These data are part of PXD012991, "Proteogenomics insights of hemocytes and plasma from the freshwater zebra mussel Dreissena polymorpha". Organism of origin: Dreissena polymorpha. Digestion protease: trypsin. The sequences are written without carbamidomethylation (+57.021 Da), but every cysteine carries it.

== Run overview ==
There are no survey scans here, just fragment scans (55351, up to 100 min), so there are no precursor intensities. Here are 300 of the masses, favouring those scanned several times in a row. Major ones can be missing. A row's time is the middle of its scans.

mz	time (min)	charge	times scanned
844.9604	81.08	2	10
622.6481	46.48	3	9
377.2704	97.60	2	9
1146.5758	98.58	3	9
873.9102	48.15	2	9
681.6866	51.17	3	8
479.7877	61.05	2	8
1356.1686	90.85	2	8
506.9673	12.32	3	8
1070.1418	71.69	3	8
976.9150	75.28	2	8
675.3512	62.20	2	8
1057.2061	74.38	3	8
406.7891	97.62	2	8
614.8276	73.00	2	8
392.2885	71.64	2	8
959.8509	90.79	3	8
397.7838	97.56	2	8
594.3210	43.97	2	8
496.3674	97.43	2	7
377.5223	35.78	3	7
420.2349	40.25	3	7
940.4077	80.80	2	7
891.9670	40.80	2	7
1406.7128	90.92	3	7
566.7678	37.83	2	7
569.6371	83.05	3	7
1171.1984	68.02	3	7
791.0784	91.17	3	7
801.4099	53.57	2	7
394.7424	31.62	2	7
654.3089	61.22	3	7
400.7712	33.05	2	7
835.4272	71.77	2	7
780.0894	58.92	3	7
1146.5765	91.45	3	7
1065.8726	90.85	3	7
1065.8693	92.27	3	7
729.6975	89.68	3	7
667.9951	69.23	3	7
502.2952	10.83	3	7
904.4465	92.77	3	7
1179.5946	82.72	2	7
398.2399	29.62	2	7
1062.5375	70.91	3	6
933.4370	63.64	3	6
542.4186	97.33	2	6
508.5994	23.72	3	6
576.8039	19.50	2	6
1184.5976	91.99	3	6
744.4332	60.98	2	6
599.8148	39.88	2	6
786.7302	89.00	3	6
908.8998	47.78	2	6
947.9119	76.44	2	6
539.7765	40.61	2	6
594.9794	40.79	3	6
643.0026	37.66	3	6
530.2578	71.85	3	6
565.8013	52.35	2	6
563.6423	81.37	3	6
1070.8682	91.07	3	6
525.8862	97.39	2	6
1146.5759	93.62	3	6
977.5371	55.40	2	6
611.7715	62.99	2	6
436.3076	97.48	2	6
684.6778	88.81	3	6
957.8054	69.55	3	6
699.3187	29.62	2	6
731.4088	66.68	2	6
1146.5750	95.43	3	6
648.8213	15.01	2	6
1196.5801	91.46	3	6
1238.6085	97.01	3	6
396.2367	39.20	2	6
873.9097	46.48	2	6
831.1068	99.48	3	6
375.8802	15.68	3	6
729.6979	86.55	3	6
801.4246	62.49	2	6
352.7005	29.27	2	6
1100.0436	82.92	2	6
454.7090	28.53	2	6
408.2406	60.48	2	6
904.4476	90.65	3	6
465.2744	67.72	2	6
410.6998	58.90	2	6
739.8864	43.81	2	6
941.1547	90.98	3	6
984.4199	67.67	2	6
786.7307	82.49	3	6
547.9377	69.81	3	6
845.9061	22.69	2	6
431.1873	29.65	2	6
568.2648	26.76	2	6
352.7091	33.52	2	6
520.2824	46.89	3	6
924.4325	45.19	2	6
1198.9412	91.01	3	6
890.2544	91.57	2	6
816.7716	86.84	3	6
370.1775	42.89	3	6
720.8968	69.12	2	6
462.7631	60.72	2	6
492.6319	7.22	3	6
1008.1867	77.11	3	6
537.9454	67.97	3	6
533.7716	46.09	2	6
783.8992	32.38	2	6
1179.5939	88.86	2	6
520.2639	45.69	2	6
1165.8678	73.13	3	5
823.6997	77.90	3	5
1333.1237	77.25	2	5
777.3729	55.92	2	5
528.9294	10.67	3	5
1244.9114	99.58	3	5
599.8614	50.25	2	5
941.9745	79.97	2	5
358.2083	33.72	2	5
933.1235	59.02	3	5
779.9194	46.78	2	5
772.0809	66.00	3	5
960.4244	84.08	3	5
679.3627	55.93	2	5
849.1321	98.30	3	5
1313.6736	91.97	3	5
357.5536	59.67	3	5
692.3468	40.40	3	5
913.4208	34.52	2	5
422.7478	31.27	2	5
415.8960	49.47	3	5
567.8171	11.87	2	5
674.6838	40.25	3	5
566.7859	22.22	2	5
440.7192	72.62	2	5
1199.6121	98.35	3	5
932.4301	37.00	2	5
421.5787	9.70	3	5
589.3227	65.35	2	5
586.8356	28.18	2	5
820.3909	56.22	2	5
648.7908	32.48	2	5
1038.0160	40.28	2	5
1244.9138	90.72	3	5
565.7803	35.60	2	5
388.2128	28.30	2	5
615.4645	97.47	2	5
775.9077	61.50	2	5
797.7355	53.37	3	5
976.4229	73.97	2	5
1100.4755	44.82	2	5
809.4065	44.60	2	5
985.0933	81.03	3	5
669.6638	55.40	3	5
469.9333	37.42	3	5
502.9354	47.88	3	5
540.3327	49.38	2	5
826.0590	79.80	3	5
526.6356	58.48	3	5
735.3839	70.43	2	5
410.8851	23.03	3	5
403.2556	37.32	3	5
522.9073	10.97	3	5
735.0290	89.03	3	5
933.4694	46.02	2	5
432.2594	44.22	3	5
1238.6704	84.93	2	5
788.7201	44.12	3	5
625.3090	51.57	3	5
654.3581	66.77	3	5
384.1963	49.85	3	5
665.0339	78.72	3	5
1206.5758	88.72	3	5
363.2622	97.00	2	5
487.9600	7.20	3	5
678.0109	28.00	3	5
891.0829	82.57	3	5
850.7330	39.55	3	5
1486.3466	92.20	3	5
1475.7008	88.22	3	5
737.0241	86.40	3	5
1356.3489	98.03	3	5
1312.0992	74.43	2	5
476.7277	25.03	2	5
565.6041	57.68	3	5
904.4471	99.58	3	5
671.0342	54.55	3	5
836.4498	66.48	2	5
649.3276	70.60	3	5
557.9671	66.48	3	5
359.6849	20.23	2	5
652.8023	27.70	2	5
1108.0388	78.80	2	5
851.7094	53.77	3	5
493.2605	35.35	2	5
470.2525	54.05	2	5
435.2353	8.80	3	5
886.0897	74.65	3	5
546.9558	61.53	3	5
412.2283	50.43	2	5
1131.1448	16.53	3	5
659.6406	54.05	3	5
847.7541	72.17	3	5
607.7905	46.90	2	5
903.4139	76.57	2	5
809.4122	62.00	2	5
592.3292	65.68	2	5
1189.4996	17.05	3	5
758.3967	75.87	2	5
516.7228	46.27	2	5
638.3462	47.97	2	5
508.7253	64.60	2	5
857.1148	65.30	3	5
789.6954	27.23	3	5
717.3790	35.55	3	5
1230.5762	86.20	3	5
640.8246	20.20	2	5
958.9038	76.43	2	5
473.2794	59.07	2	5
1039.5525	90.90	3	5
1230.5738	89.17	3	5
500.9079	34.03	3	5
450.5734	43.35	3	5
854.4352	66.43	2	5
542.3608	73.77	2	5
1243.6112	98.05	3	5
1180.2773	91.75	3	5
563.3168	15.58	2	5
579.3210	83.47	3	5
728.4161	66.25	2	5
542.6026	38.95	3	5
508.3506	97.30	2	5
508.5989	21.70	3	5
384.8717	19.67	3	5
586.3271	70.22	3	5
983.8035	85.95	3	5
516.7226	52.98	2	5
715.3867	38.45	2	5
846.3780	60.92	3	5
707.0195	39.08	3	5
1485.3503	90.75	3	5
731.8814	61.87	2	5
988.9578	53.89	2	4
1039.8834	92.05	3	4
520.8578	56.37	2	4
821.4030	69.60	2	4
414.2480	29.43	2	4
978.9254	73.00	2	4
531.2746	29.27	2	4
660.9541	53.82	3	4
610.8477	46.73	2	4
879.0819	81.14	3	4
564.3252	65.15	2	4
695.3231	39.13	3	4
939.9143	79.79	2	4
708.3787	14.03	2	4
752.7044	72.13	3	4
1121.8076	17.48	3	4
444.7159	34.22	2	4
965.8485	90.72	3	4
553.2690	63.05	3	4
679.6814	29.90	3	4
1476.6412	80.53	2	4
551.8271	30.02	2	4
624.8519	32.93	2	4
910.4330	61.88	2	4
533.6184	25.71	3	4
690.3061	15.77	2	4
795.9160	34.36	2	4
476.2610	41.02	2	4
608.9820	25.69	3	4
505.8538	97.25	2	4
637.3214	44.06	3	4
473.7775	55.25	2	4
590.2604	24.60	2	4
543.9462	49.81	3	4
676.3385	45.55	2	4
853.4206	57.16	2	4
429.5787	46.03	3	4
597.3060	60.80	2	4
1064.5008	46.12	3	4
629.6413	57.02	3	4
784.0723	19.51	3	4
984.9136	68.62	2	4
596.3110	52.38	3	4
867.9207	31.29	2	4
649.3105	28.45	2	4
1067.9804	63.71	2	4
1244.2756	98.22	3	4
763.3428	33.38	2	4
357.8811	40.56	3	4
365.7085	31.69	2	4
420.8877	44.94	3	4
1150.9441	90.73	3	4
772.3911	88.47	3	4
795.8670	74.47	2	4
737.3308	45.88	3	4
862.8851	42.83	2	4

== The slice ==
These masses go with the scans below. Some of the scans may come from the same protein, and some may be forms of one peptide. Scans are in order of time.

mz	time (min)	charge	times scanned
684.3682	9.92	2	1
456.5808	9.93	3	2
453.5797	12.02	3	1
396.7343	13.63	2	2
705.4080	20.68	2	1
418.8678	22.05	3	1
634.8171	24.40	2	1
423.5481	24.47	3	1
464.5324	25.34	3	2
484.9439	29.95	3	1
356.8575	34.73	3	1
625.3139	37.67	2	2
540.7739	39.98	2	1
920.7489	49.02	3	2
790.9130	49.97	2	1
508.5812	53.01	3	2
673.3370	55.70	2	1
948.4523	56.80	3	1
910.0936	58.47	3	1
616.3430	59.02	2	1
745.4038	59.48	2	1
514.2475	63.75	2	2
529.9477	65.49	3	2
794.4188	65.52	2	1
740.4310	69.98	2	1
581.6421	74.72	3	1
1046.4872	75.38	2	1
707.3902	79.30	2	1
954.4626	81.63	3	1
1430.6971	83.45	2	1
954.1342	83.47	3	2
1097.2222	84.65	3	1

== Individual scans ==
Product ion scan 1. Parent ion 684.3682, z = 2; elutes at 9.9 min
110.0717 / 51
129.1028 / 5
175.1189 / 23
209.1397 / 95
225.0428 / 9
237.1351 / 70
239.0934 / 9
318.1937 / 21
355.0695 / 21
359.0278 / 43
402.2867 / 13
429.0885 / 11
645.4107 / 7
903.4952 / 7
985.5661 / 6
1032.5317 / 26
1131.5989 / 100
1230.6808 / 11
Candidate: HVVEEEKDVKR (near certain)
Fragment ions:
| m/z | ion |
|---|---|
| 1131.5989 | y9 |
| 209.1397 | a2 |
| 237.1351 | b2 |
| 110.0717 | imm(H) |
| 1032.5317 | y8 |
| 175.1189 | y1 |
| 318.1937 | b3-18 |
| 402.2867 | y3 |
| 1230.6808 | y10 |
| 903.4952 | y7 |
| 645.4107 | y5 |

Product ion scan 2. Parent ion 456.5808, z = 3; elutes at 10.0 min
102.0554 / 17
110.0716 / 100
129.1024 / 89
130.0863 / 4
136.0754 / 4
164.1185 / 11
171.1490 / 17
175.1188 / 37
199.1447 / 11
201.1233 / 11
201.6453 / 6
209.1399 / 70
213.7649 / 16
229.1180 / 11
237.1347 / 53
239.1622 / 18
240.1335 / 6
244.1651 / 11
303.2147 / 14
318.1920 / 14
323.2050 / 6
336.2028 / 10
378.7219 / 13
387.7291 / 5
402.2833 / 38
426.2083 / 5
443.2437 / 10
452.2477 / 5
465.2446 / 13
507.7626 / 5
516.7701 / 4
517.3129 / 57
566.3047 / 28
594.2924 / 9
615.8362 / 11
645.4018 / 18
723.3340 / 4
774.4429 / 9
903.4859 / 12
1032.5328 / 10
The same neutral mass as scan 1, in a different charge state and at about the same time. Recurring here: scan 1's b2, y1, y3, y5, y7 and y8.
Candidate: HVVEEEKDVKR (near certain)
Fragment ions:
| m/z | ion |
|---|---|
| 110.0716 | imm(H) |
| 209.1399 | a2 |
| 517.3129 | y4 |
| 237.1347 | b2 |
| 402.2833 | y3 |
| 175.1188 | y1 |
| 566.3047 | y9^2 |
| 645.4018 | y5 |
| 171.1490 | internal VV-28 |
| 102.0554 | imm(E) |
| 318.1920 | b3-18 |
| 303.2147 | y2 |
| 465.2446 | b4 |
| 378.7219 | y6-18^2 |
| 903.4859 | y7 |
| 615.8362 | y10^2 |
| 229.1180 | internal VE |
| 201.1233 | internal VE-28 |
| 199.1447 | internal VV |
| 1032.5328 | y8 |
| 443.2437 | y7-18^2 |
| 336.2028 | b3 |
| 774.4429 | y6 |
| 594.2924 | b5 |
| 323.2050 | y5^2 |
| 201.6453 | y3^2 |
| 426.2083 | b7^2 |
| 507.7626 | y8-18^2 |
| 387.7291 | y6^2 |
| 452.2477 | y7^2 |
| 723.3340 | b6 |
| 516.7701 | y8^2 |

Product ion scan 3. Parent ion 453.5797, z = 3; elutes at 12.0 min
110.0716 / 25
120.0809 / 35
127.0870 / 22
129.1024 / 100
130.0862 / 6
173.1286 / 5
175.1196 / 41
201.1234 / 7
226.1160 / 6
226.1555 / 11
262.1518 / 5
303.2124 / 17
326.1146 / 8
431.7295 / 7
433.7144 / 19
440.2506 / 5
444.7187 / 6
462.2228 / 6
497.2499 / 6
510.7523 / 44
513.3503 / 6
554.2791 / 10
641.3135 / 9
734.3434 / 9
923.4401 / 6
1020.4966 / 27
Candidate: IPKPGPQSGQGHR (near certain)
Fragment ions:
| m/z | ion |
|---|---|
| 510.7523 | y10^2 |
| 175.1196 | y1 |
| 1020.4966 | y10 |
| 110.0716 | imm(H) |
| 433.7144 | y8^2 |
| 226.1555 | internal PK |
| 554.2791 | y5 |
| 641.3135 | y6 |
| 923.4401 | y9 |
| 462.2228 | y9^2 |
| 497.2499 | y4 |

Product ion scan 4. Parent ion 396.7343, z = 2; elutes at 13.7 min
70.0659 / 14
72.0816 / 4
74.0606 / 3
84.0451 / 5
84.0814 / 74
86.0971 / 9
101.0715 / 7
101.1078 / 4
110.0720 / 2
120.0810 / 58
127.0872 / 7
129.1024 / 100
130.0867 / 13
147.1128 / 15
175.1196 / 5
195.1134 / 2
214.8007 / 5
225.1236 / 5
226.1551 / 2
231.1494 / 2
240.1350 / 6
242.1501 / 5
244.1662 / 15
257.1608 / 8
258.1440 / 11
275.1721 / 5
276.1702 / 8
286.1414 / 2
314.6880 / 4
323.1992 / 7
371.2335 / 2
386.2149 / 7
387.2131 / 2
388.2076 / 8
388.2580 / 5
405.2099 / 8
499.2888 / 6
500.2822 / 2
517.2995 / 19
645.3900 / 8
Candidate: (carb)-ITLGAFK (likely)
Fragment ions:
| m/z | ion |
|---|---|
| 129.1024 | a1 |
| 84.0814 | imm(K-17) |
| 120.0810 | imm(F) |
| 147.1128 | y1 |
| 130.0867 | y1-17 |
| 258.1440 | b2 |
| 86.0971 | imm(L/I) |
| 405.2099 | y4-17 |
| 276.1702 | y2-18 |
| 499.2888 | b5 |
| 240.1350 | b2-18 |
| 242.1501 | internal LGA |
| 101.1078 | imm(K) |
| 74.0606 | imm(T) |
| 371.2335 | b3 |

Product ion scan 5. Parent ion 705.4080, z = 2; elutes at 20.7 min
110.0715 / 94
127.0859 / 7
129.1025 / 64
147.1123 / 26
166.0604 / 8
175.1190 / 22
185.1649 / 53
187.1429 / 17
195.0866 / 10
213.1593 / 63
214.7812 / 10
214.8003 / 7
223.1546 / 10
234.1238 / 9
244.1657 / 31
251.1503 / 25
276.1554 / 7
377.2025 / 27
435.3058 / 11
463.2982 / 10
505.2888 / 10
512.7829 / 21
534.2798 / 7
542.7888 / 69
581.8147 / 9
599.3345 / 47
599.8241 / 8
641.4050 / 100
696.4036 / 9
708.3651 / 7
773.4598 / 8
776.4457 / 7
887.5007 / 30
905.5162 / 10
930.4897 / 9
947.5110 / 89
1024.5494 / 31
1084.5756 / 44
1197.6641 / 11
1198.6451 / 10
Candidate: VILHGNTGLKTEK (near certain)
Fragment ions:
| m/z | ion |
|---|---|
| 110.0715 | imm(H) |
| 947.5110 | y9 |
| 542.7888 | y10^2 |
| 129.1025 | y1-18 |
| 213.1593 | b2 |
| 185.1649 | a2 |
| 599.3345 | y11^2 |
| 1084.5756 | y10 |
| 887.5007 | b9-18 |
| 377.2025 | y3 |
| 147.1123 | y1 |
| 251.1503 | internal LH |
| 435.3058 | a4 |
| 1197.6641 | y11 |
| 195.0866 | internal HG |
| 505.2888 | y4 |
| 905.5162 | b9 |
| 223.1546 | internal LH-28 |
| 463.2982 | b4 |
| 930.4897 | y9-17 |
| 696.4036 | p-18^2 |
| 534.2798 | y10-17^2 |
| 776.4457 | y7 |
| 276.1554 | y2 |

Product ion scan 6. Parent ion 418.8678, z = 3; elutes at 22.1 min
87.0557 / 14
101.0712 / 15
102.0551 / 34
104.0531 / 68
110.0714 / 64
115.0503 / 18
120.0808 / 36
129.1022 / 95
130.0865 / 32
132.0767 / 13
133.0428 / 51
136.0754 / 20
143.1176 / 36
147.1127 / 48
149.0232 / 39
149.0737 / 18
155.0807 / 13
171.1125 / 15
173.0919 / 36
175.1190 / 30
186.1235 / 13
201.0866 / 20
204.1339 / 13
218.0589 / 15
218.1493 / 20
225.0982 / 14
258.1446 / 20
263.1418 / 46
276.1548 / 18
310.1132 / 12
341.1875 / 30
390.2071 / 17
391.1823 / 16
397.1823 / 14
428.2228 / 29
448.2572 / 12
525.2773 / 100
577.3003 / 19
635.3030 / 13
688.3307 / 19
Candidate: GGCGLEGVPSHGK (near certain)
Fragment ions:
| m/z | ion |
|---|---|
| 525.2773 | y5 |
| 129.1022 | y1-18 |
| 110.0714 | imm(H) |
| 133.0428 | imm(C(cam)) |
| 147.1127 | y1 |
| 263.1418 | y5^2 |
| 102.0551 | imm(E) |
| 130.0865 | y1-17 |
| 428.2228 | y4 |
| 115.0503 | b2 |
| 87.0557 | a2 |
| 186.1235 | y2-18 |
| 204.1339 | y2 |

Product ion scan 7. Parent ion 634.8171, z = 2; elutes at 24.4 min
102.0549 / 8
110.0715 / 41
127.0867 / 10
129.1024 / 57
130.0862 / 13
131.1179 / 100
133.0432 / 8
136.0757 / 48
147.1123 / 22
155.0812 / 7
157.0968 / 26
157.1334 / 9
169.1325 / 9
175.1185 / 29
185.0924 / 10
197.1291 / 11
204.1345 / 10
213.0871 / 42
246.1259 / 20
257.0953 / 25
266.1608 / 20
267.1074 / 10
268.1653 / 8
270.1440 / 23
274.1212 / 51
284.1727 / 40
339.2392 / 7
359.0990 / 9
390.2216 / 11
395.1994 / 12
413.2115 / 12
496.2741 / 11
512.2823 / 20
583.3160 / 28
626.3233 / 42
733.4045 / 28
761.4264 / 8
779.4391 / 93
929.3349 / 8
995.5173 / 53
Candidate: LCSEPVAVEHK (near certain)
Fragment ions:
| m/z | ion |
|---|---|
| 779.4391 | y7 |
| 129.1024 | y1-18 |
| 995.5173 | y9 |
| 274.1212 | b2 |
| 110.0715 | imm(H) |
| 284.1727 | y2 |
| 583.3160 | y5 |
| 147.1123 | y1 |
| 266.1608 | y2-18 |
| 246.1259 | a2 |
| 512.2823 | y4 |
| 130.0862 | y1-17 |
| 395.1994 | y3-18 |
| 413.2115 | y3 |
| 496.2741 | internal PVAVE |
| 390.2216 | y7^2 |
| 197.1291 | internal PV |
| 267.1074 | internal EH |
| 169.1325 | internal PV-28 |
| 761.4264 | y7-18 |
| 268.1653 | internal PVA |
| 133.0432 | imm(C(cam)) |
| 102.0549 | imm(E) |

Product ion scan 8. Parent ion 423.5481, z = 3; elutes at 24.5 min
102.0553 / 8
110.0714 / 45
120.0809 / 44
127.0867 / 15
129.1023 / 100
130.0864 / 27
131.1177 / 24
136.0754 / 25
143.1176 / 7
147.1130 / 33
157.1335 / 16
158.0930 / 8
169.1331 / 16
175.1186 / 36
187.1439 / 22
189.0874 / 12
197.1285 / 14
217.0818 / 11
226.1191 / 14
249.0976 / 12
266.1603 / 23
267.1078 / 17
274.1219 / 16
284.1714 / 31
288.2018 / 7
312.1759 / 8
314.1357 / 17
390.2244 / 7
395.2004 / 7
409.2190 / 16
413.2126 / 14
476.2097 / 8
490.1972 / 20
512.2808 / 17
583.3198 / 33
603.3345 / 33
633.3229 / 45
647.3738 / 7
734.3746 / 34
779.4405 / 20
The same neutral mass as scan 7, at another charge and at about the same time. The peaks in common include that scan's b2, y1, y2, y3, y4, y5, y7 and y7^2.
Candidate: LCSEPVAVEHK (near certain)
Fragment ions:
| m/z | ion |
|---|---|
| 129.1023 | y1-18 |
| 110.0714 | imm(H) |
| 147.1130 | y1 |
| 583.3198 | y5 |
| 284.1714 | y2 |
| 130.0864 | y1-17 |
| 266.1603 | y2-18 |
| 779.4405 | y7 |
| 490.1972 | b4 |
| 512.2808 | y4 |
| 314.1357 | internal SEP |
| 274.1219 | b2 |
| 413.2126 | y3 |
| 102.0553 | imm(E) |
| 395.2004 | y3-18 |
| 390.2244 | y7^2 |

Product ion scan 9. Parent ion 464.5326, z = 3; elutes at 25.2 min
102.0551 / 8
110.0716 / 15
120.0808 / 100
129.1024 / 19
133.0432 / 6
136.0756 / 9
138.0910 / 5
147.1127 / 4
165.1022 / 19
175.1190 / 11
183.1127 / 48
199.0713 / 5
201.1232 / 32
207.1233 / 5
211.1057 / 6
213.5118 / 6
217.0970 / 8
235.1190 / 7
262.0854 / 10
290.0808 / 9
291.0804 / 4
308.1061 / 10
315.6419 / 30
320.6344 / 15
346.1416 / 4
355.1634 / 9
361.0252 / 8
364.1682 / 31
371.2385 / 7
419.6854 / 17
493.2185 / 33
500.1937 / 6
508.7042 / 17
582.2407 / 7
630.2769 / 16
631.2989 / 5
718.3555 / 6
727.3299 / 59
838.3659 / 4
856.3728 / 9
Candidate: EVFCEPHGCTR (near certain)
Fragment ions:
| m/z | ion |
|---|---|
| 120.0808 | imm(F) |
| 727.3299 | y6 |
| 493.2185 | y4 |
| 201.1232 | a2 |
| 364.1682 | y6^2 |
| 315.6419 | y5^2 |
| 419.6854 | y7-18^2 |
| 508.7042 | y8^2 |
| 630.2769 | y5 |
| 110.0716 | imm(H) |
| 175.1190 | y1 |
| 308.1061 | internal FC |
| 262.0854 | internal CT |
| 355.1634 | y6-18^2 |
| 290.0808 | internal CE |
| 856.3728 | y7 |
| 102.0551 | a1 |
| 235.1190 | internal PH |
| 582.2407 | y9^2 |
| 500.1937 | y8-17^2 |
| 133.0432 | imm(C(cam)) |
| 211.1057 | b2-18 |
| 207.1233 | internal PH-28 |
| 838.3659 | y7-18 |

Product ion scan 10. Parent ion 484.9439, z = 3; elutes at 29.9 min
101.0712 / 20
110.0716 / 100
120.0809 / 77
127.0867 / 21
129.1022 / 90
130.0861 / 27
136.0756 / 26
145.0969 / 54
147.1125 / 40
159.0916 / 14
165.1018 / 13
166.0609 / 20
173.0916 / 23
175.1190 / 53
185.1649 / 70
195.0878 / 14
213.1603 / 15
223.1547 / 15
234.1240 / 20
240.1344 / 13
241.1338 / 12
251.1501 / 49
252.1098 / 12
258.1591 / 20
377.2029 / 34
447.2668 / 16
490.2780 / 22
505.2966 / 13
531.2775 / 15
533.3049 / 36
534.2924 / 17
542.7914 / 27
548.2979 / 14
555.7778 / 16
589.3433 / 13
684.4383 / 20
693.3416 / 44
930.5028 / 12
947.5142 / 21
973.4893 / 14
Candidate: unknown

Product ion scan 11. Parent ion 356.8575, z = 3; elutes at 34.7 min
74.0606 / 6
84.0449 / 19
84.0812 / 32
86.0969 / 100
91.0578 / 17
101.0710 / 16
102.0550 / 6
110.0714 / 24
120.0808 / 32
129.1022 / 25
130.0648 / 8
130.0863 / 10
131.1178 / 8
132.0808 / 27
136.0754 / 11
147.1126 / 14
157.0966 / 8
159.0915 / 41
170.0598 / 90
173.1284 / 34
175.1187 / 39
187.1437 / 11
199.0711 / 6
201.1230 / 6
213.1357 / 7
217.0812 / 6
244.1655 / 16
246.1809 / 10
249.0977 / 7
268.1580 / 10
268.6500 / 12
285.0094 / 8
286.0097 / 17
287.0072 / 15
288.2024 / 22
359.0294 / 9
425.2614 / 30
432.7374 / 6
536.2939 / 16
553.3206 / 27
Candidate: WESIQHLR (near certain)
Fragment ions:
| m/z | ion |
|---|---|
| 86.0969 | imm(L/I) |
| 159.0915 | imm(W) |
| 175.1187 | y1 |
| 173.1284 | internal SI-28 |
| 425.2614 | y3 |
| 553.3206 | y4 |
| 110.0714 | imm(H) |
| 288.2024 | y2 |
| 84.0449 | imm(E-18) |
| 536.2939 | y4-17 |
| 101.0710 | imm(Q) |
| 268.6500 | y4-17^2 |
| 213.1357 | y3^2 |
| 201.1230 | internal SI |
| 217.0812 | internal ES |
| 102.0550 | imm(E) |
| 432.7374 | y7-18^2 |
| 199.0711 | internal ES-18 |

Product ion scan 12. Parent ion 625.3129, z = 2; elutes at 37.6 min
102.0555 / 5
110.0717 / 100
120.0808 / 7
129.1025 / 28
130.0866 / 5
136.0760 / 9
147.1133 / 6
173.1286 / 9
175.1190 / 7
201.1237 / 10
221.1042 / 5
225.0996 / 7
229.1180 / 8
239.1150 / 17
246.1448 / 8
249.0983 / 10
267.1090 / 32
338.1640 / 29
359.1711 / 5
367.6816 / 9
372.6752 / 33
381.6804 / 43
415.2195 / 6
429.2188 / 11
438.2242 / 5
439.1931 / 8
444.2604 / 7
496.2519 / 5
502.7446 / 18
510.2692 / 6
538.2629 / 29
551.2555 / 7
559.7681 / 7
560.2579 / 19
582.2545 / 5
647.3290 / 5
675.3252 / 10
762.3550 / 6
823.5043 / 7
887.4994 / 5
Candidate: HETAVHSLENL (near certain)
Fragment ions:
| m/z | ion |
|---|---|
| 110.0717 | imm(H) |
| 381.6804 | b7^2 |
| 372.6752 | b7-18^2 |
| 267.1090 | b2 |
| 338.1640 | b6^2 |
| 538.2629 | b5 |
| 502.7446 | b9^2 |
| 239.1150 | a2 |
| 429.2188 | b8-18^2 |
| 201.1237 | internal SL |
| 249.0983 | b2-18 |
| 675.3252 | b6 |
| 173.1286 | internal SL-28 |
| 439.1931 | b4 |
| 246.1448 | y2 |
| 229.1180 | y2-17 |
| 225.0996 | internal HS |
| 551.2555 | b10-17^2 |
| 559.7681 | b10^2 |
| 510.2692 | a5 |
| 762.3550 | b7 |
| 647.3290 | a6 |
| 438.2242 | b8^2 |
| 102.0555 | imm(E) |

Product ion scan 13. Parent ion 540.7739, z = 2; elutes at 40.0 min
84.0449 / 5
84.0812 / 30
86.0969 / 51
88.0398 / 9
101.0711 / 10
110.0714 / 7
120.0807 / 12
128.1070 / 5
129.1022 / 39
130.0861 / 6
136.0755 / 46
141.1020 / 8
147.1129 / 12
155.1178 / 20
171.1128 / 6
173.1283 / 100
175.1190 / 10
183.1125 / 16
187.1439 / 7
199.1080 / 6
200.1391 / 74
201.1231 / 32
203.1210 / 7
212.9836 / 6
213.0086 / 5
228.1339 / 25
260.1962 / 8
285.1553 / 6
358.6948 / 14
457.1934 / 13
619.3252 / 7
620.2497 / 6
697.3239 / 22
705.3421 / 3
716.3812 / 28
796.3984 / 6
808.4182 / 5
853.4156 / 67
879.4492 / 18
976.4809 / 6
Candidate: NIGVSNFSSR (very likely)
Fragment ions:
| m/z | ion |
|---|---|
| 200.1391 | a2 |
| 853.4156 | y8 |
| 86.0969 | imm(L/I) |
| 228.1339 | b2 |
| 697.3239 | y6 |
| 120.0807 | imm(F) |
| 175.1190 | y1 |
| 796.3984 | y7 |
| 285.1553 | b3 |

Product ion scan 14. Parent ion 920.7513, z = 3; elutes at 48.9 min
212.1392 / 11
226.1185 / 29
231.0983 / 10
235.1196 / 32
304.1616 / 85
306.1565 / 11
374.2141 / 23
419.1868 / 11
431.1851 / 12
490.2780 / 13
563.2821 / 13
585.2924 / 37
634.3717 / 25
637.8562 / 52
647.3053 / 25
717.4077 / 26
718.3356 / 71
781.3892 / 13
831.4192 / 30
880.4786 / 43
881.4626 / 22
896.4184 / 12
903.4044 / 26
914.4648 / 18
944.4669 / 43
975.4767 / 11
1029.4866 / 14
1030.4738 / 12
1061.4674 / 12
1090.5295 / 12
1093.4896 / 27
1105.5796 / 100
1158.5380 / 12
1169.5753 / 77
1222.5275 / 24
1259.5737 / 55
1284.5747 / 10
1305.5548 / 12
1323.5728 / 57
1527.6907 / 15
Candidate: M(ox)KEFGDHVTEGQTDPQYM(ox)FLAQR (very likely)
Fragment ions:
| m/z | ion |
|---|---|
| 1105.5796 | y9-64 |
| 1169.5753 | y9 |
| 944.4669 | y7 |
| 585.2924 | y9^2 |
| 717.4077 | y6-64 |
| 634.3717 | y5 |
| 374.2141 | y3 |
| 781.3892 | y6 |
| 431.1851 | b7^2 |
| 1061.4674 | b9 |
| 212.1392 | b2-64 |
| 1284.5747 | b22-18^2 |

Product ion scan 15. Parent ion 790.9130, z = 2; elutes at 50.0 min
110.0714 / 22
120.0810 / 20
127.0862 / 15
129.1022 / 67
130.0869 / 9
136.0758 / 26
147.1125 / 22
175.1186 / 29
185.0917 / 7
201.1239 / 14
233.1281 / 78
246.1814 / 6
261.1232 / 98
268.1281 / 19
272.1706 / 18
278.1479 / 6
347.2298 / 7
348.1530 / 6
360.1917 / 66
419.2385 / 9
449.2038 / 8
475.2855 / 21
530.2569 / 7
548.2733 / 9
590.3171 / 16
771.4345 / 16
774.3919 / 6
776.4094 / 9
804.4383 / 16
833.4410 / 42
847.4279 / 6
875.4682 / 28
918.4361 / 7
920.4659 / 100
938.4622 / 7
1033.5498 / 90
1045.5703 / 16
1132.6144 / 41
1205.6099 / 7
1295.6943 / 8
Candidate: TSPYVISGSVDQTVK (near certain)
Fragment ions:
| m/z | ion |
|---|---|
| 920.4659 | y9 |
| 261.1232 | internal PY |
| 1033.5498 | y10 |
| 233.1281 | internal PY-28 |
| 129.1022 | y1-18 |
| 360.1917 | internal PYV |
| 833.4410 | y8 |
| 1132.6144 | y11 |
| 136.0758 | imm(Y) |
| 147.1125 | y1 |
| 475.2855 | y4 |
| 268.1281 | b3-18 |
| 590.3171 | y5 |
| 201.1239 | internal IS |
| 776.4094 | y7 |
| 130.0869 | y1-17 |
| 548.2733 | b5 |
| 449.2038 | b4 |
| 1295.6943 | y12 |
| 347.2298 | y3 |
| 185.0917 | internal SP |
| 530.2569 | b5-18 |
| 348.1530 | internal SPY |
| 246.1814 | y2 |

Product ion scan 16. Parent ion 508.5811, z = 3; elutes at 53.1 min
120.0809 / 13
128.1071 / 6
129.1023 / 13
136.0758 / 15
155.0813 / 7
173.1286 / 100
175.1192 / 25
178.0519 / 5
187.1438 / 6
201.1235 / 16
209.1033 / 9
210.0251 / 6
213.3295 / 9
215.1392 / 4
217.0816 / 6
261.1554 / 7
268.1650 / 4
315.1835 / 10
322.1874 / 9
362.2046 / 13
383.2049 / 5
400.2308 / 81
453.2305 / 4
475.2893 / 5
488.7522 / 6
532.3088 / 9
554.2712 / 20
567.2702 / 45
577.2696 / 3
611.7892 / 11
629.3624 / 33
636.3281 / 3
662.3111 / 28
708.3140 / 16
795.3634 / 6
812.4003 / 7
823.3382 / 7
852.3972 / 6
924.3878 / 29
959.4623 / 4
Candidate: SLTDMFSARDPQR (near certain)
Fragment ions:
| m/z | ion |
|---|---|
| 173.1286 | a2 |
| 400.2308 | y3 |
| 662.3111 | y11^2 |
| 175.1192 | y1 |
| 554.2712 | y9^2 |
| 201.1235 | b2 |
| 120.0809 | imm(F) |
| 611.7892 | y10^2 |
| 812.4003 | y7-17 |
| 187.1438 | internal LT-28 |
| 217.0816 | internal TD |
| 488.7522 | y8^2 |
| 383.2049 | y3-17 |
| 215.1392 | internal LT |
| 959.4623 | y8-17 |
Probably co-isolated: AHLMNPMVPGLTGGK, charge 3, m/z 508.27; its peaks: b2 209.1033, y3 261.1554, b3 322.1874, y4 362.2046, b4 453.2305, y5 475.2893, y6 532.3088, b5 567.2702, y7 629.3624, b7 795.3634

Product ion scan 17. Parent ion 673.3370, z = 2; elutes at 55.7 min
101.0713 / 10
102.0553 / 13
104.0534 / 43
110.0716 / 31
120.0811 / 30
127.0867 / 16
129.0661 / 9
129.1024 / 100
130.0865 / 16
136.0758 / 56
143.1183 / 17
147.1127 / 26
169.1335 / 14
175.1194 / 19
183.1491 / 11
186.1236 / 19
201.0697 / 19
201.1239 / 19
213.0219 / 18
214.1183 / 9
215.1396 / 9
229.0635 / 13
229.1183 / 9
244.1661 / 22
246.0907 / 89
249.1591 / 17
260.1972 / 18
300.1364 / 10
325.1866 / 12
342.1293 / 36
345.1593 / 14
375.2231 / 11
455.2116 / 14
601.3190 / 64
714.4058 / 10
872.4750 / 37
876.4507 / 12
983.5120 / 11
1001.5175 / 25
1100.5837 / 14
Candidate: MNVEGTLPEDLK (near certain)
Fragment ions:
| m/z | ion |
|---|---|
| 129.1024 | y1-18 |
| 246.0907 | b2 |
| 601.3190 | y5 |
| 104.0534 | imm(M) |
| 872.4750 | y8 |
| 342.1293 | internal PED |
| 147.1127 | y1 |
| 1001.5175 | y9 |
| 201.1239 | internal VE-28 |
| 186.1236 | internal NV-28 |
| 260.1972 | y2 |
| 130.0865 | y1-17 |
| 345.1593 | b3 |
| 455.2116 | internal LPED |
| 1100.5837 | y10 |
| 229.0635 | b2-17 |
| 102.0553 | imm(E) |
| 983.5120 | y9-18 |
| 375.2231 | y3 |
| 714.4058 | y6 |
| 214.1183 | internal NV |
| 229.1183 | internal VE |
| 215.1396 | internal TL |

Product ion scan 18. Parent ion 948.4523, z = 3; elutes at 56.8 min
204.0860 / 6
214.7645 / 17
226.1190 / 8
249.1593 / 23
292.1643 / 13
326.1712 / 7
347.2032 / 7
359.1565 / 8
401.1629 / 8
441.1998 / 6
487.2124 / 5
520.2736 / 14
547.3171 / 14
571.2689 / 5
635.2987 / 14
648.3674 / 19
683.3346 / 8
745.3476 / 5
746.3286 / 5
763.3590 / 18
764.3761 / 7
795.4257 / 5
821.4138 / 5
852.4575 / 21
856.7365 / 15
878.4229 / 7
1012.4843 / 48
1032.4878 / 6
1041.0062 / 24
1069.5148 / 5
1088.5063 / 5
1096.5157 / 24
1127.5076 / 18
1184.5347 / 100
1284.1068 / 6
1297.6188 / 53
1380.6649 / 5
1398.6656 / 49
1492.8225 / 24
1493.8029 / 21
Candidate: LYKDDQPLDDNKTLGDCGFTSLTAR (near certain)
Fragment ions:
| m/z | ion |
|---|---|
| 1184.5347 | y11 |
| 1297.6188 | y12 |
| 1398.6656 | y13 |
| 1012.4843 | y9 |
| 1041.0062 | y19^2 |
| 1096.5157 | y20-17^2 |
| 249.1593 | a2 |
| 852.4575 | y8 |
| 648.3674 | y6 |
| 1127.5076 | y10 |
| 763.3590 | b6 |
| 520.2736 | b4 |
| 635.2987 | b5 |
| 547.3171 | y5 |
| 292.1643 | internal YK |
| 683.3346 | internal PLDDNK |
| 226.1190 | internal QP |
| 359.1565 | internal KDD |
| 878.4229 | y16^2 |
| 347.2032 | y3 |
| 326.1712 | internal PLD |
| 1284.1068 | y23^2 |
| 1032.4878 | y19-17^2 |
| 441.1998 | internal PLDD |
| 1380.6649 | y13-18 |
| 821.4138 | b14-18^2 |
| 795.4257 | y7 |
| 1088.5063 | b9 |
| 745.3476 | b6-18 |
| 487.2124 | internal KDDQ |
| 746.3286 | b6-17 |

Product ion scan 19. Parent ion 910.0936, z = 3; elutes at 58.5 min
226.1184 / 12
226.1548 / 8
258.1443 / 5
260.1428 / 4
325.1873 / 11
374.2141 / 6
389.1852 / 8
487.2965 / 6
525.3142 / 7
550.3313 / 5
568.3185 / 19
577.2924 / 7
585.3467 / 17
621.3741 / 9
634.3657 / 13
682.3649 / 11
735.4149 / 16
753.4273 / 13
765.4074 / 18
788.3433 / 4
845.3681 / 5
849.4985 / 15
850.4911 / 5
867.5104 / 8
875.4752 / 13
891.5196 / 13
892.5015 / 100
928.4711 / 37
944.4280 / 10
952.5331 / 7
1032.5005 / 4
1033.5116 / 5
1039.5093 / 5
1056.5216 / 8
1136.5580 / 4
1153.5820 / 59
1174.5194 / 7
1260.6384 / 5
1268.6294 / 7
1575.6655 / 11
Candidate: MKEFGDHVTEGQTDPQYMFLAQR (very likely)
Fragment ions:
| m/z | ion |
|---|---|
| 1153.5820 | y9 |
| 928.4711 | y7 |
| 765.4074 | y6 |
| 634.3657 | y5 |
| 226.1184 | internal PQ |
| 1575.6655 | b14 |
| 944.4280 | b8 |
| 389.1852 | b3 |
| 1056.5216 | y8 |
| 577.2924 | y9^2 |
| 1174.5194 | b10 |
| 487.2965 | y4 |
| 374.2141 | y3 |
| 845.3681 | b7 |
| 1039.5093 | y8-17 |
| 258.1443 | internal KE |
| 1136.5580 | y9-17 |
| 788.3433 | b14^2 |
| 260.1428 | b2 |

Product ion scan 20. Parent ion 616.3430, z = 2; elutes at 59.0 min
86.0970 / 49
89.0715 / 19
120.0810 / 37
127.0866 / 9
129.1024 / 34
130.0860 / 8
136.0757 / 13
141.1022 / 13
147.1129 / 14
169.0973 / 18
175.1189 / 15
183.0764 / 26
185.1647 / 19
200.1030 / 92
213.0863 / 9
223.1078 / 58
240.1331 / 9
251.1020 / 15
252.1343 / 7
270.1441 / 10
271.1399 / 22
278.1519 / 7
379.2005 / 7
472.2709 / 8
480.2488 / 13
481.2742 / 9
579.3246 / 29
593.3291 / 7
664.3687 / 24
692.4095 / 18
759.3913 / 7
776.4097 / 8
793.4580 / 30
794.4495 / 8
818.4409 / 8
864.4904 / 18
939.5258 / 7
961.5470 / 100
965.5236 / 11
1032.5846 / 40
Candidate: AQAPATIGLSFR (near certain)
Fragment ions:
| m/z | ion |
|---|---|
| 961.5470 | y9 |
| 200.1030 | b2 |
| 86.0970 | imm(L/I) |
| 1032.5846 | y10 |
| 120.0810 | imm(F) |
| 793.4580 | y7 |
| 579.3246 | y5 |
| 183.0764 | b2-17 |
| 271.1399 | b3 |
| 692.4095 | y6 |
| 864.4904 | y8 |
| 169.0973 | internal AP |
| 175.1189 | y1 |
| 141.1022 | internal AP-28 |
| 270.1441 | internal PAT |
| 240.1331 | internal APA |
| 481.2742 | y9^2 |
| 472.2709 | y9-18^2 |
| 252.1343 | internal PAT-18 |

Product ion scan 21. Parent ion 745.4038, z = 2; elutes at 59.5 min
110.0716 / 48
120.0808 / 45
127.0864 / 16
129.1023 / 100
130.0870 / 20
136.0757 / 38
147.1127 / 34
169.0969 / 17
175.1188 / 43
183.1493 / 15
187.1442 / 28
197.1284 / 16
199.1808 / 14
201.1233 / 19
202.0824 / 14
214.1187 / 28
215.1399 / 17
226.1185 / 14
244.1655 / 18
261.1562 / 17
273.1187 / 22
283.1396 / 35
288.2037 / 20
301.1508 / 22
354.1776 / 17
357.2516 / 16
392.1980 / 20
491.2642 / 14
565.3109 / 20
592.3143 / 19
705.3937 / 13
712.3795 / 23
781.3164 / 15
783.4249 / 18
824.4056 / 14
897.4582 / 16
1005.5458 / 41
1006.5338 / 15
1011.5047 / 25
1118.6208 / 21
Candidate: VNSALGTAAITVMNK (near certain)
Fragment ions:
| m/z | ion |
|---|---|
| 129.1023 | y1-18 |
| 1005.5458 | y10 |
| 283.1396 | b3-18 |
| 147.1127 | y1 |
| 214.1187 | b2 |
| 273.1187 | internal NSA |
| 301.1508 | b3 |
| 1118.6208 | y11 |
| 392.1980 | y3 |
| 130.0870 | y1-17 |
| 592.3143 | y5 |
| 261.1562 | y2 |
| 354.1776 | b4-18 |
| 491.2642 | y4 |
| 705.3937 | y6 |

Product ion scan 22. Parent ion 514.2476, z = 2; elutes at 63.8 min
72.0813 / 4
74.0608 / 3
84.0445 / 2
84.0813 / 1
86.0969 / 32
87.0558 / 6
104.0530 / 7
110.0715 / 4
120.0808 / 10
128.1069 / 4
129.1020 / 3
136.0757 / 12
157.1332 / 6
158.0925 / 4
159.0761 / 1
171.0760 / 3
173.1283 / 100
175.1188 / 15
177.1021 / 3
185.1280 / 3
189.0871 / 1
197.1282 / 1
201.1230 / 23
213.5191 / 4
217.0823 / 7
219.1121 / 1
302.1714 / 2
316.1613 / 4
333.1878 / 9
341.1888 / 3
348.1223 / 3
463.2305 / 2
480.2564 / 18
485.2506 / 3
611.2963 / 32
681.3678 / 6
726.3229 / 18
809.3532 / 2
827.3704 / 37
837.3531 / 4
Candidate: SLTDMFSAR (near certain)
Fragment ions:
| m/z | ion |
|---|---|
| 173.1283 | a2 |
| 827.3704 | y7 |
| 86.0969 | imm(L/I) |
| 611.2963 | y5 |
| 201.1230 | b2 |
| 726.3229 | y6 |
| 480.2564 | y4 |
| 175.1188 | y1 |
| 120.0808 | imm(F) |
| 333.1878 | y3 |
| 217.0823 | internal TD |
| 104.0530 | imm(M) |
| 316.1613 | y3-17 |
| 158.0925 | y1-17 |
| 74.0608 | imm(T) |
| 348.1223 | internal TDM |
| 302.1714 | b3 |
| 809.3532 | y7-18 |
| 463.2305 | y4-17 |
| 189.0871 | internal TD-28 |
| 159.0761 | internal SA |

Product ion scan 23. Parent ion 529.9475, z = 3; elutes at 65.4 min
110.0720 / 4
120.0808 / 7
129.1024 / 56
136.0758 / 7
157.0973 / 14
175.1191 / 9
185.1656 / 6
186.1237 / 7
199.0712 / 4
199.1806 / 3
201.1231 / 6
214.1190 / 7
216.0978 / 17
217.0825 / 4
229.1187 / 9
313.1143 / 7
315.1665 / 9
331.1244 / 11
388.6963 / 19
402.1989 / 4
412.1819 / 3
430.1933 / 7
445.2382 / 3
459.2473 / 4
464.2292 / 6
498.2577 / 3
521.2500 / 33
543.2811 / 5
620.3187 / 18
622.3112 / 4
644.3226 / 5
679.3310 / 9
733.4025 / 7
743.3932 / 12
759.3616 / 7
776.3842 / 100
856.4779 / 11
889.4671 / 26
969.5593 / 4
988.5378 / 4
Candidate: GVLDTNVLPGYHFR (near certain)
Fragment ions:
| m/z | ion |
|---|---|
| 776.3842 | y6 |
| 129.1024 | a2 |
| 889.4671 | y7 |
| 388.6963 | y6^2 |
| 216.0978 | internal TN |
| 157.0973 | b2 |
| 331.1244 | internal DTN |
| 679.3310 | y5 |
| 175.1191 | y1 |
| 315.1665 | internal TNV |
| 229.1187 | internal LD |
| 430.1933 | internal DTNV |
| 136.0758 | imm(Y) |
| 313.1143 | internal DTN-18 |
| 120.0808 | imm(F) |
| 759.3616 | y6-17 |
| 186.1237 | internal NV-28 |
| 214.1190 | internal NV |
| 201.1231 | internal LD-28 |
| 543.2811 | y9-17^2 |
| 622.3112 | y4 |
| 199.0712 | internal DT-18 |
| 459.2473 | y3 |
| 988.5378 | y8 |
| 217.0825 | internal DT |
| 110.0720 | imm(H) |
| 445.2382 | y7^2 |

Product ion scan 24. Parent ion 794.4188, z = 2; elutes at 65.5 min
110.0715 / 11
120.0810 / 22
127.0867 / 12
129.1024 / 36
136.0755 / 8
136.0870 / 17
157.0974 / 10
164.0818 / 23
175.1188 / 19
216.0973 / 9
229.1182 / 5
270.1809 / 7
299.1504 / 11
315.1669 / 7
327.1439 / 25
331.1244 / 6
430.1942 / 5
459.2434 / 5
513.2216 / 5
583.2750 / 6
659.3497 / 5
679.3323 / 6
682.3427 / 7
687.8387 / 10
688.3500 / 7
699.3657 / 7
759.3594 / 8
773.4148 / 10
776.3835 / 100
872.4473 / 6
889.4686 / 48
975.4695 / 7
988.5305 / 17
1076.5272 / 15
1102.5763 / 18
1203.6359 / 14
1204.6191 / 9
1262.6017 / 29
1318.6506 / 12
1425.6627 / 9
Same neutral mass as scan 23, in a different charge state and at about the same time. The peaks in common include scan 23's b2, y1, y3, y5, y6, y7 and y8.
Candidate: GVLDTNVLPGYHFR (near certain)
Fragment ions:
| m/z | ion |
|---|---|
| 776.3835 | y6 |
| 889.4686 | y7 |
| 129.1024 | a2 |
| 120.0810 | imm(F) |
| 175.1188 | y1 |
| 1102.5763 | y9 |
| 988.5305 | y8 |
| 1203.6359 | y10 |
| 1318.6506 | y11 |
| 110.0715 | imm(H) |
| 157.0974 | b2 |
| 216.0973 | internal TN |
| 136.0755 | imm(Y) |
| 759.3594 | y6-17 |
| 682.3427 | b7-17 |
| 315.1669 | internal TNV |
| 270.1809 | b3 |
| 699.3657 | b7 |
| 583.2750 | b6-17 |
| 872.4473 | y7-17 |
| 679.3323 | y5 |
| 331.1244 | internal DTN |
| 430.1942 | internal DTNV |
| 459.2434 | y3 |
| 229.1182 | internal LD |

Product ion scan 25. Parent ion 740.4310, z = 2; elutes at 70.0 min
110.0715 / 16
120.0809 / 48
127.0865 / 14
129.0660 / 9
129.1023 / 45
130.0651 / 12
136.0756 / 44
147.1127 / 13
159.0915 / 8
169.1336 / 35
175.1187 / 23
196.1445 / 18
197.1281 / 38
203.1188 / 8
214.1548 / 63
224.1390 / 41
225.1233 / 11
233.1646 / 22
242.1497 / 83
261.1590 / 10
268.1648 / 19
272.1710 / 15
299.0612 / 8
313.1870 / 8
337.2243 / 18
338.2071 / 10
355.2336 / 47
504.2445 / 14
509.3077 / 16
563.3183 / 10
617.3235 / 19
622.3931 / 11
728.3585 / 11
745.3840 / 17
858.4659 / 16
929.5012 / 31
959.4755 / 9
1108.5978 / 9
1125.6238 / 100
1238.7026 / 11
Candidate: QLIPVAIQLNQDK (near certain)
Fragment ions:
| m/z | ion |
|---|---|
| 1125.6238 | y10 |
| 242.1497 | b2 |
| 214.1548 | a2 |
| 355.2336 | b3 |
| 129.1023 | y1-18 |
| 224.1390 | b2-18 |
| 197.1281 | internal PV |
| 169.1336 | internal PV-28 |
| 929.5012 | y8 |
| 617.3235 | y5 |
| 268.1648 | internal PVA |
| 337.2243 | b3-18 |
| 745.3840 | y6 |
| 858.4659 | y7 |
| 509.3077 | internal PVAIQ |
| 504.2445 | y4 |
| 147.1127 | y1 |
| 225.1233 | b2-17 |
| 1238.7026 | y11 |
| 622.3931 | b6 |
| 728.3585 | y6-17 |
| 338.2071 | b3-17 |
| 563.3183 | y10^2 |
| 1108.5978 | y10-17 |
| 313.1870 | internal AIQ |

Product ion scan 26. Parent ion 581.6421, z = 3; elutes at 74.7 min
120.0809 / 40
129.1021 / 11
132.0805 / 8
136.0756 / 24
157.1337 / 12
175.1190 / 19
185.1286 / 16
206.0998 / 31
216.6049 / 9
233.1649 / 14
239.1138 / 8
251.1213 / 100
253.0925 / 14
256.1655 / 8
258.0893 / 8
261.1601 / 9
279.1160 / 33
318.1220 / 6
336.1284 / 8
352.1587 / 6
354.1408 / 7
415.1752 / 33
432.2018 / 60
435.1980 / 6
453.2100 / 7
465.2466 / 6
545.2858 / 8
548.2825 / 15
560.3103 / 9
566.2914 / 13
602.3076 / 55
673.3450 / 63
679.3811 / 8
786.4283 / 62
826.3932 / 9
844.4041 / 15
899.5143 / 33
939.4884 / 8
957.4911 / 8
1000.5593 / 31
Candidate: MFIVDHTILAGLPCR (near certain)
Fragment ions:
| m/z | ion |
|---|---|
| 251.1213 | a2 |
| 673.3450 | y6 |
| 786.4283 | y7 |
| 432.2018 | y3 |
| 602.3076 | y5 |
| 120.0809 | imm(F) |
| 415.1752 | y3-17 |
| 279.1160 | b2 |
| 899.5143 | y8 |
| 1000.5593 | y9 |
| 175.1190 | y1 |
| 185.1286 | internal LA |
| 844.4041 | b7 |
| 253.0925 | internal DH |
| 233.1649 | internal FI-28 |
| 157.1337 | internal LA-28 |
| 826.3932 | b7-18 |
| 261.1601 | internal FI |
| 216.6049 | y3^2 |
| 560.3103 | y10-18^2 |
| 258.0893 | internal PC |
| 336.1284 | internal DHT-18 |
| 545.2858 | y4 |
| 239.1138 | internal HT |
| 957.4911 | b8 |
| 354.1408 | internal DHT |
| 453.2100 | internal VDHT |
| 465.2466 | internal IVDH |
| 352.1587 | internal VDH |
| 318.1220 | y2-17 |

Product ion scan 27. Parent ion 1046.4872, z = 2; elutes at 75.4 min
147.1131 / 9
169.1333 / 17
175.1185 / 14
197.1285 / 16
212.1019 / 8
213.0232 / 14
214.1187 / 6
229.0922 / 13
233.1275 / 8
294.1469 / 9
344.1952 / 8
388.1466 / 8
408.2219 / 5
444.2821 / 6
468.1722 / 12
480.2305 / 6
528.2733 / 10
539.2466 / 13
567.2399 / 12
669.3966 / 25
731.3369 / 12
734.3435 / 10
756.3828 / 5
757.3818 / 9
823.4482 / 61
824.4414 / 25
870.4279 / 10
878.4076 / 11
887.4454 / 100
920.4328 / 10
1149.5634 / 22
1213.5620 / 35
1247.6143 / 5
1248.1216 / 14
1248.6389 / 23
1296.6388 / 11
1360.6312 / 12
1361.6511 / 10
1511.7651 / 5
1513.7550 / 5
Candidate: GTDNPVFFPNDPPNVWM(ox)K selected as M+1 (very likely)
Fragment ions:
| m/z | ion |
|---|---|
| 887.4454 | y7 |
| 823.4482 | y7-64 |
| 1213.5620 | y10 |
| 1149.5634 | y10-64 |
| 731.3369 | b7 |
| 567.2399 | b6-17 |
| 468.1722 | b5-17 |
| 1360.6312 | y11 |
| 1296.6388 | y11-64 |
| 878.4076 | b8 |
| 870.4279 | y7-17 |
| 294.1469 | y2 |
| 147.1131 | y1 |
| 388.1466 | b4 |
| 344.1952 | internal PVF |
| 480.2305 | y3 |
| 408.2219 | internal PPNV |

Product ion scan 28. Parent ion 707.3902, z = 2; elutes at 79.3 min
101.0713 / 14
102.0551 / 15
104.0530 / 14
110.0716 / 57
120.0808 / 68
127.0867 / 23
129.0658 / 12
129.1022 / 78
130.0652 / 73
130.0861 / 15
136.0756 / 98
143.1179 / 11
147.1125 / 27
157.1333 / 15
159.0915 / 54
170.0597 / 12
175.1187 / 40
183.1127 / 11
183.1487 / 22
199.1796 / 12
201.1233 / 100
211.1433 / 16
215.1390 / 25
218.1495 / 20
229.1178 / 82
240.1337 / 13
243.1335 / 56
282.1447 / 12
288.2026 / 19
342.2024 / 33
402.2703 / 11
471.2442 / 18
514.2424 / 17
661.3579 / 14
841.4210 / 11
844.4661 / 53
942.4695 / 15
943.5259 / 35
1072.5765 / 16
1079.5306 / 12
Candidate: DILEVGAQWAIAK (near certain)
Fragment ions:
| m/z | ion |
|---|---|
| 201.1233 | a2 |
| 229.1178 | b2 |
| 129.1022 | y1-18 |
| 159.0915 | imm(W) |
| 844.4661 | y8 |
| 943.5259 | y9 |
| 342.2024 | b3 |
| 147.1125 | y1 |
| 218.1495 | y2 |
| 471.2442 | b4 |
| 1072.5765 | y10 |
| 102.0551 | imm(E) |
| 130.0861 | y1-17 |
| 101.0713 | imm(Q) |
| 402.2703 | y4 |

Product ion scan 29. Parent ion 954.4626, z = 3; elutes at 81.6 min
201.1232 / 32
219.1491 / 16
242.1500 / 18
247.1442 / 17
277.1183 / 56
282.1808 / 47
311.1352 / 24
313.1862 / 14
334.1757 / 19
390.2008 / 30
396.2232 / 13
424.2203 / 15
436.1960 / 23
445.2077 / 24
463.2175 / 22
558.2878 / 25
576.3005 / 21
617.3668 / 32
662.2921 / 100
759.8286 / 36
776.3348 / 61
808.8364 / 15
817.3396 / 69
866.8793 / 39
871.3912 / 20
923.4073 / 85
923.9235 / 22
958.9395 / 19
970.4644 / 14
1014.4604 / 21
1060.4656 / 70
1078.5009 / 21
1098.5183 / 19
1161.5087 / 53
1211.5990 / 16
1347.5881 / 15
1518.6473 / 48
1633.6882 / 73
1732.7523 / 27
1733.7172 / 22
Candidate: ISVFELQQALVN(deam)GNWTHFNPETCR (near certain)
Fragment ions:
| m/z | ion |
|---|---|
| 662.2921 | y5 |
| 923.4073 | y7 |
| 1633.6882 | y13 |
| 1060.4656 | y8 |
| 817.3396 | y13^2 |
| 776.3348 | y6 |
| 277.1183 | internal FE |
| 1161.5087 | y9 |
| 1518.6473 | y12 |
| 282.1808 | b3-18 |
| 866.8793 | y14^2 |
| 759.8286 | y12^2 |
| 201.1232 | b2 |
| 390.2008 | internal FEL |
| 1732.7523 | y14 |
| 558.2878 | b5-18 |
| 436.1960 | y3 |
| 463.2175 | internal SVFE |
| 1014.4604 | y17-17^2 |
| 576.3005 | b5 |
| 958.9395 | y16^2 |
| 334.1757 | internal SVF |
| 242.1500 | internal LQ |
| 247.1442 | internal VF |
| 219.1491 | internal VF-28 |
| 808.8364 | y13-17^2 |
| 1347.5881 | y10 |
| 313.1862 | internal QAL |

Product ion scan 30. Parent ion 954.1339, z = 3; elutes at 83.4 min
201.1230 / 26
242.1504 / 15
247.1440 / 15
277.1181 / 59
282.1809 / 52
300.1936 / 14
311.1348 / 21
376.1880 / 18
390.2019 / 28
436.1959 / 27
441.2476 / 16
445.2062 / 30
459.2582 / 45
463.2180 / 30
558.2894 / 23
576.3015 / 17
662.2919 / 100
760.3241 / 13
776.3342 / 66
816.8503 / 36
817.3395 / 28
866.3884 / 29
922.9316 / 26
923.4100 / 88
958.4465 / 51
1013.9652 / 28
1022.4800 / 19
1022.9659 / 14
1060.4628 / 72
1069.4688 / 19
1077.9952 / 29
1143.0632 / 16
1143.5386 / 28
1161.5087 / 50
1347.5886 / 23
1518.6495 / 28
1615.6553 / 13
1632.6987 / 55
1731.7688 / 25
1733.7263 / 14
Relative to scan 29, the neutral mass is about 0.99 Da lighter. Shared peaks include scan 29's y3, y5, y6, y7, y8, y9, y10 and y12. Shifted by that mass, divided by the ion's charge: that scan's y13 to 1632.6987, y13^2 to 816.8503, y14 to 1731.7688, y14^2 to 866.3884, y16^2 to 958.4465.
Candidate: ISVFELQQALVNGNWTHFNPETCR (near certain)
Fragment ions:
| m/z | ion |
|---|---|
| 662.2919 | y5 |
| 923.4100 | y7 |
| 1060.4628 | y8 |
| 776.3342 | y6 |
| 277.1181 | internal FE |
| 1632.6987 | y13 |
| 282.1809 | b3-18 |
| 958.4465 | y16^2 |
| 1161.5087 | y9 |
| 816.8503 | y13^2 |
| 463.2180 | internal SVFE |
| 866.3884 | y14^2 |
| 1077.9952 | y18-17^2 |
| 1013.9652 | y17-17^2 |
| 390.2019 | internal FEL |
| 1518.6495 | y12 |
| 436.1959 | y3 |
| 201.1230 | b2 |
| 922.9316 | y15^2 |
| 1731.7688 | y14 |
| 1347.5886 | y10 |
| 558.2894 | b5-18 |
| 1022.4800 | y17^2 |
| 376.1880 | internal VFE |
| 576.3015 | b5 |
| 441.2476 | internal LQQA |
| 247.1440 | internal VF |
| 242.1504 | internal LQ |
| 300.1936 | b3 |
| 1615.6553 | y13-17 |

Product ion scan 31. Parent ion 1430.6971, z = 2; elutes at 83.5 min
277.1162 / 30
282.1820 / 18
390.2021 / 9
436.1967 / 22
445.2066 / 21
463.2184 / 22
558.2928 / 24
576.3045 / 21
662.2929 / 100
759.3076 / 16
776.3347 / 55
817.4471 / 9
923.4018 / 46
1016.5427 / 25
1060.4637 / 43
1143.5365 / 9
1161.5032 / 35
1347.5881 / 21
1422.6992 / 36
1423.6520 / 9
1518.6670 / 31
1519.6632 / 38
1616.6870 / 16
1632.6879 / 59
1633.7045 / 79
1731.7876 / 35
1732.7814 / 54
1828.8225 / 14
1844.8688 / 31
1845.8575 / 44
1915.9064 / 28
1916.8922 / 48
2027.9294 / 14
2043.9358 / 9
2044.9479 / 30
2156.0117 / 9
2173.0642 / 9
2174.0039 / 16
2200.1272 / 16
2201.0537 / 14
Same neutral mass as scan 30, in a different charge state and at about the same time. Shared peaks include scan 30's y6, y7, y8, y9, y10, y12, y13 and y14.
Candidate: ISVFELQQALVNGNWTHFNPETCR (near certain)
Fragment ions:
| m/z | ion |
|---|---|
| 662.2929 | y5 |
| 1633.7045 | y13 M+1 |
| 1632.6879 | y13 |
| 776.3347 | y6 |
| 1732.7814 | y14 M+1 |
| 923.4018 | y7 |
| 1845.8575 | y15 M+1 |
| 1060.4637 | y8 |
| 1519.6632 | y12 M+1 |
| 1161.5032 | y9 |
| 1731.7876 | y14 |
| 1518.6670 | y12 |
| 1844.8688 | y15 |
| 277.1162 | internal FE |
| 1915.9064 | y16 |
| 1016.5427 | b9 |
| 558.2928 | b5-18 |
| 436.1967 | y3 |
| 463.2184 | internal SVFE |
| 1347.5881 | y10 |
| 576.3045 | b5 |
| 282.1820 | b3-18 |
| 759.3076 | y6-17 |
| 390.2021 | internal FEL |
| 817.4471 | b7 |
| 2043.9358 | y17 |

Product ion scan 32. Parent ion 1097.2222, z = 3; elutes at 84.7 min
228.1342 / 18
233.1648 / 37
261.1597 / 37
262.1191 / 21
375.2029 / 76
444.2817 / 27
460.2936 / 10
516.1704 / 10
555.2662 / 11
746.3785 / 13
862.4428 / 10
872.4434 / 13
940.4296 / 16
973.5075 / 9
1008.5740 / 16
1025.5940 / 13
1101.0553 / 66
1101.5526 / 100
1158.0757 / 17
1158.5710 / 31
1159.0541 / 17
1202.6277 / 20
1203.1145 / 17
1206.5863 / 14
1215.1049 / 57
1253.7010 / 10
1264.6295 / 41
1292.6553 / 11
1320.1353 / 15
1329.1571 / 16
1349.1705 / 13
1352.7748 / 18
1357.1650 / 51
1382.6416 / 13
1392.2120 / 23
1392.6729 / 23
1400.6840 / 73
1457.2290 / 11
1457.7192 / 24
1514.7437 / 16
Candidate: LFNISGQVNNPCTVEEEMSIPLRELIER selected as M+2 (very likely)
Fragment ions:
| m/z | ion |
|---|---|
| 1101.5526 | y18^2 M+1 |
| 375.2029 | b3 |
| 1400.6840 | y24^2 |
| 1101.0553 | y18^2 |
| 1215.1049 | y20^2 |
| 1357.1650 | y23^2 |
| 1264.6295 | y21^2 |
| 233.1648 | a2 |
| 261.1597 | b2 |
| 1158.5710 | y19^2 M+1 |
| 1457.7192 | y25^2 M+1 |
| 262.1191 | internal FN |
| 228.1342 | internal NI |
| 1158.0757 | y19^2 |
| 1008.5740 | y8-17 |
| 1320.1353 | y22-17^2 |
| 1206.5863 | y20-17^2 |
| 1025.5940 | y8 |
| 872.4434 | y14^2 |
| 1457.2290 | y25^2 |
| 973.5075 | b9 |

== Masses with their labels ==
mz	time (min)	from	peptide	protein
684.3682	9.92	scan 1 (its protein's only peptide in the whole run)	HVVEEEKDVKR	Uncharacterized protein (A0A9D4S3E6) (rests on one peptide)
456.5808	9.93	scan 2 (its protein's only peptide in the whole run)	HVVEEEKDVKR	Uncharacterized protein (A0A9D4S3E6) (rests on one peptide)
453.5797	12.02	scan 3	IPKPGPQSGQGHR	NADH dehydrogenase [ubiquinone] flavoprotein 2, mitochondrial (A0A9D4E4V0)
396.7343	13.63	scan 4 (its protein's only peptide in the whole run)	(carb)-ITLGAFK (uncertain)	Ubiquitin carboxyl-terminal hydrolase 47 (A0A9D4HRF3), if the peptide is right (rests on one peptide)
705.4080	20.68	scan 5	VILHGNTGLKTEK	Uncharacterized protein (A0A9D4IQV8)
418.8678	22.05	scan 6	GGCGLEGVPSHGK	Uncharacterized protein (A0A9D4IQV8)
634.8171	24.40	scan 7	LCSEPVAVEHK	NADP-dependent oxidoreductase domain-containing protein (A0A9D4S3C2)
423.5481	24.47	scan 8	LCSEPVAVEHK	NADP-dependent oxidoreductase domain-containing protein (A0A9D4S3C2)
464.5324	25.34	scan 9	EVFCEPHGCTR	Uncharacterized protein (A0A9D4IQV8)
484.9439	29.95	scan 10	unassigned	-
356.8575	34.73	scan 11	WESIQHLR	Uncharacterized protein (A0A9D4IQV8)
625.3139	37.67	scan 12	HETAVHSLENL	inx
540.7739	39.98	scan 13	NIGVSNFSSR	NADP-dependent oxidoreductase domain-containing protein (A0A9D4S3C2)
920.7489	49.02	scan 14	M(ox)KEFGDHVTEGQTDPQYM(ox)FLAQR	Uncharacterized protein (A0A9D4LE84)
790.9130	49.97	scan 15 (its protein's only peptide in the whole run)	TSPYVISGSVDQTVK	Lissencephaly-1 homolog (A0A9D4M714) (rests on one peptide)
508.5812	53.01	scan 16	SLTDMFSARDPQR	EF-hand domain-containing protein (A0A9D4BVA5)
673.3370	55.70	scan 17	MNVEGTLPEDLK	Uncharacterized protein (A0A9D4IQV8)
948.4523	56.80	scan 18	LYKDDQPLDDNKTLGDCGFTSLTAR	Elongin-B (A0A9D4N6W4)
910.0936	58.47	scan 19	MKEFGDHVTEGQTDPQYMFLAQR	Uncharacterized protein (A0A9D4LE84)
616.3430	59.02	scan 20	AQAPATIGLSFR	Elongin-B (A0A9D4N6W4)
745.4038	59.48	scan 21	VNSALGTAAITVMNK	NADH dehydrogenase [ubiquinone] flavoprotein 1, mitochondrial (A0A9D4BZA5)
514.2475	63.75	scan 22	SLTDMFSAR	EF-hand domain-containing protein (A0A9D4BVA5)
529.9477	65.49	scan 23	GVLDTNVLPGYHFR	Uncharacterized protein (A0A9D4IQV8)
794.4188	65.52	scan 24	GVLDTNVLPGYHFR	Uncharacterized protein (A0A9D4IQV8)
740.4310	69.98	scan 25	QLIPVAIQLNQDK	Uncharacterized protein (A0A9D4IQV8)
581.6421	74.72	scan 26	MFIVDHTILAGLPCR	Uncharacterized protein (A0A9D4IQV8)
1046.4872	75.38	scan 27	GTDNPVFFPNDPPNVWM(ox)K selected as M+1	Uncharacterized protein (A0A9D4IQV8)
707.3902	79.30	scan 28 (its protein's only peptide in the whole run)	DILEVGAQWAIAK	26S proteasome non-ATPase regulatory subunit 8 (A0A9D4R311) (rests on one peptide)
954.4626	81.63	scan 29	ISVFELQQALVN(deam)GNWTHFNPETCR	EF-hand domain-containing protein (A0A9D4BVA5)
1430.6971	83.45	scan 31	ISVFELQQALVNGNWTHFNPETCR	EF-hand domain-containing protein (A0A9D4BVA5)
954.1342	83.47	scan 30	ISVFELQQALVNGNWTHFNPETCR	EF-hand domain-containing protein (A0A9D4BVA5)
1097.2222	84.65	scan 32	LFNISGQVNNPCTVEEEMSIPLRELIER selected as M+2	NADH dehydrogenase [ubiquinone] flavoprotein 1, mitochondrial (A0A9D4BZA5)

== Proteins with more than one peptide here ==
- Scans 5, 6, 9, 11, 17, 23, 24, 25, 26 and 27: 9 peptides of Uncharacterized protein (DPMN_159604, A0A9D4IQV8). These scans cover residues 29-41, 198-205, 211-221, 276-290, 309-339, 435-446, 449-462 and 510-522 of its 665 residues.
- Scans 7, 8 and 13: 2 peptides of NADP-dependent oxidoreductase domain-containing protein (DPMN_014309, A0A9D4S3C2). These scans cover residues 160-169 and 304-314 of its 322 residues.
- Scans 16, 22, 29, 30 and 31: 3 peptides of EF-hand domain-containing protein (DPMN_069916, A0A9D4BVA5). These scans cover residues 75-98 and 192-204 of its 224 residues.
- Scans 18 and 20: 2 peptides of Elongin-B (DPMN_012366, A0A9D4N6W4). These scans cover residues 44-80 of its 120 residues.
- Scans 21 and 32: 2 peptides of NADH dehydrogenase [ubiquinone] flavoprotein 1, mitochondrial (DPMN_073525, A0A9D4BZA5). These scans cover residues 247-274 and 317-331 of its 432 residues.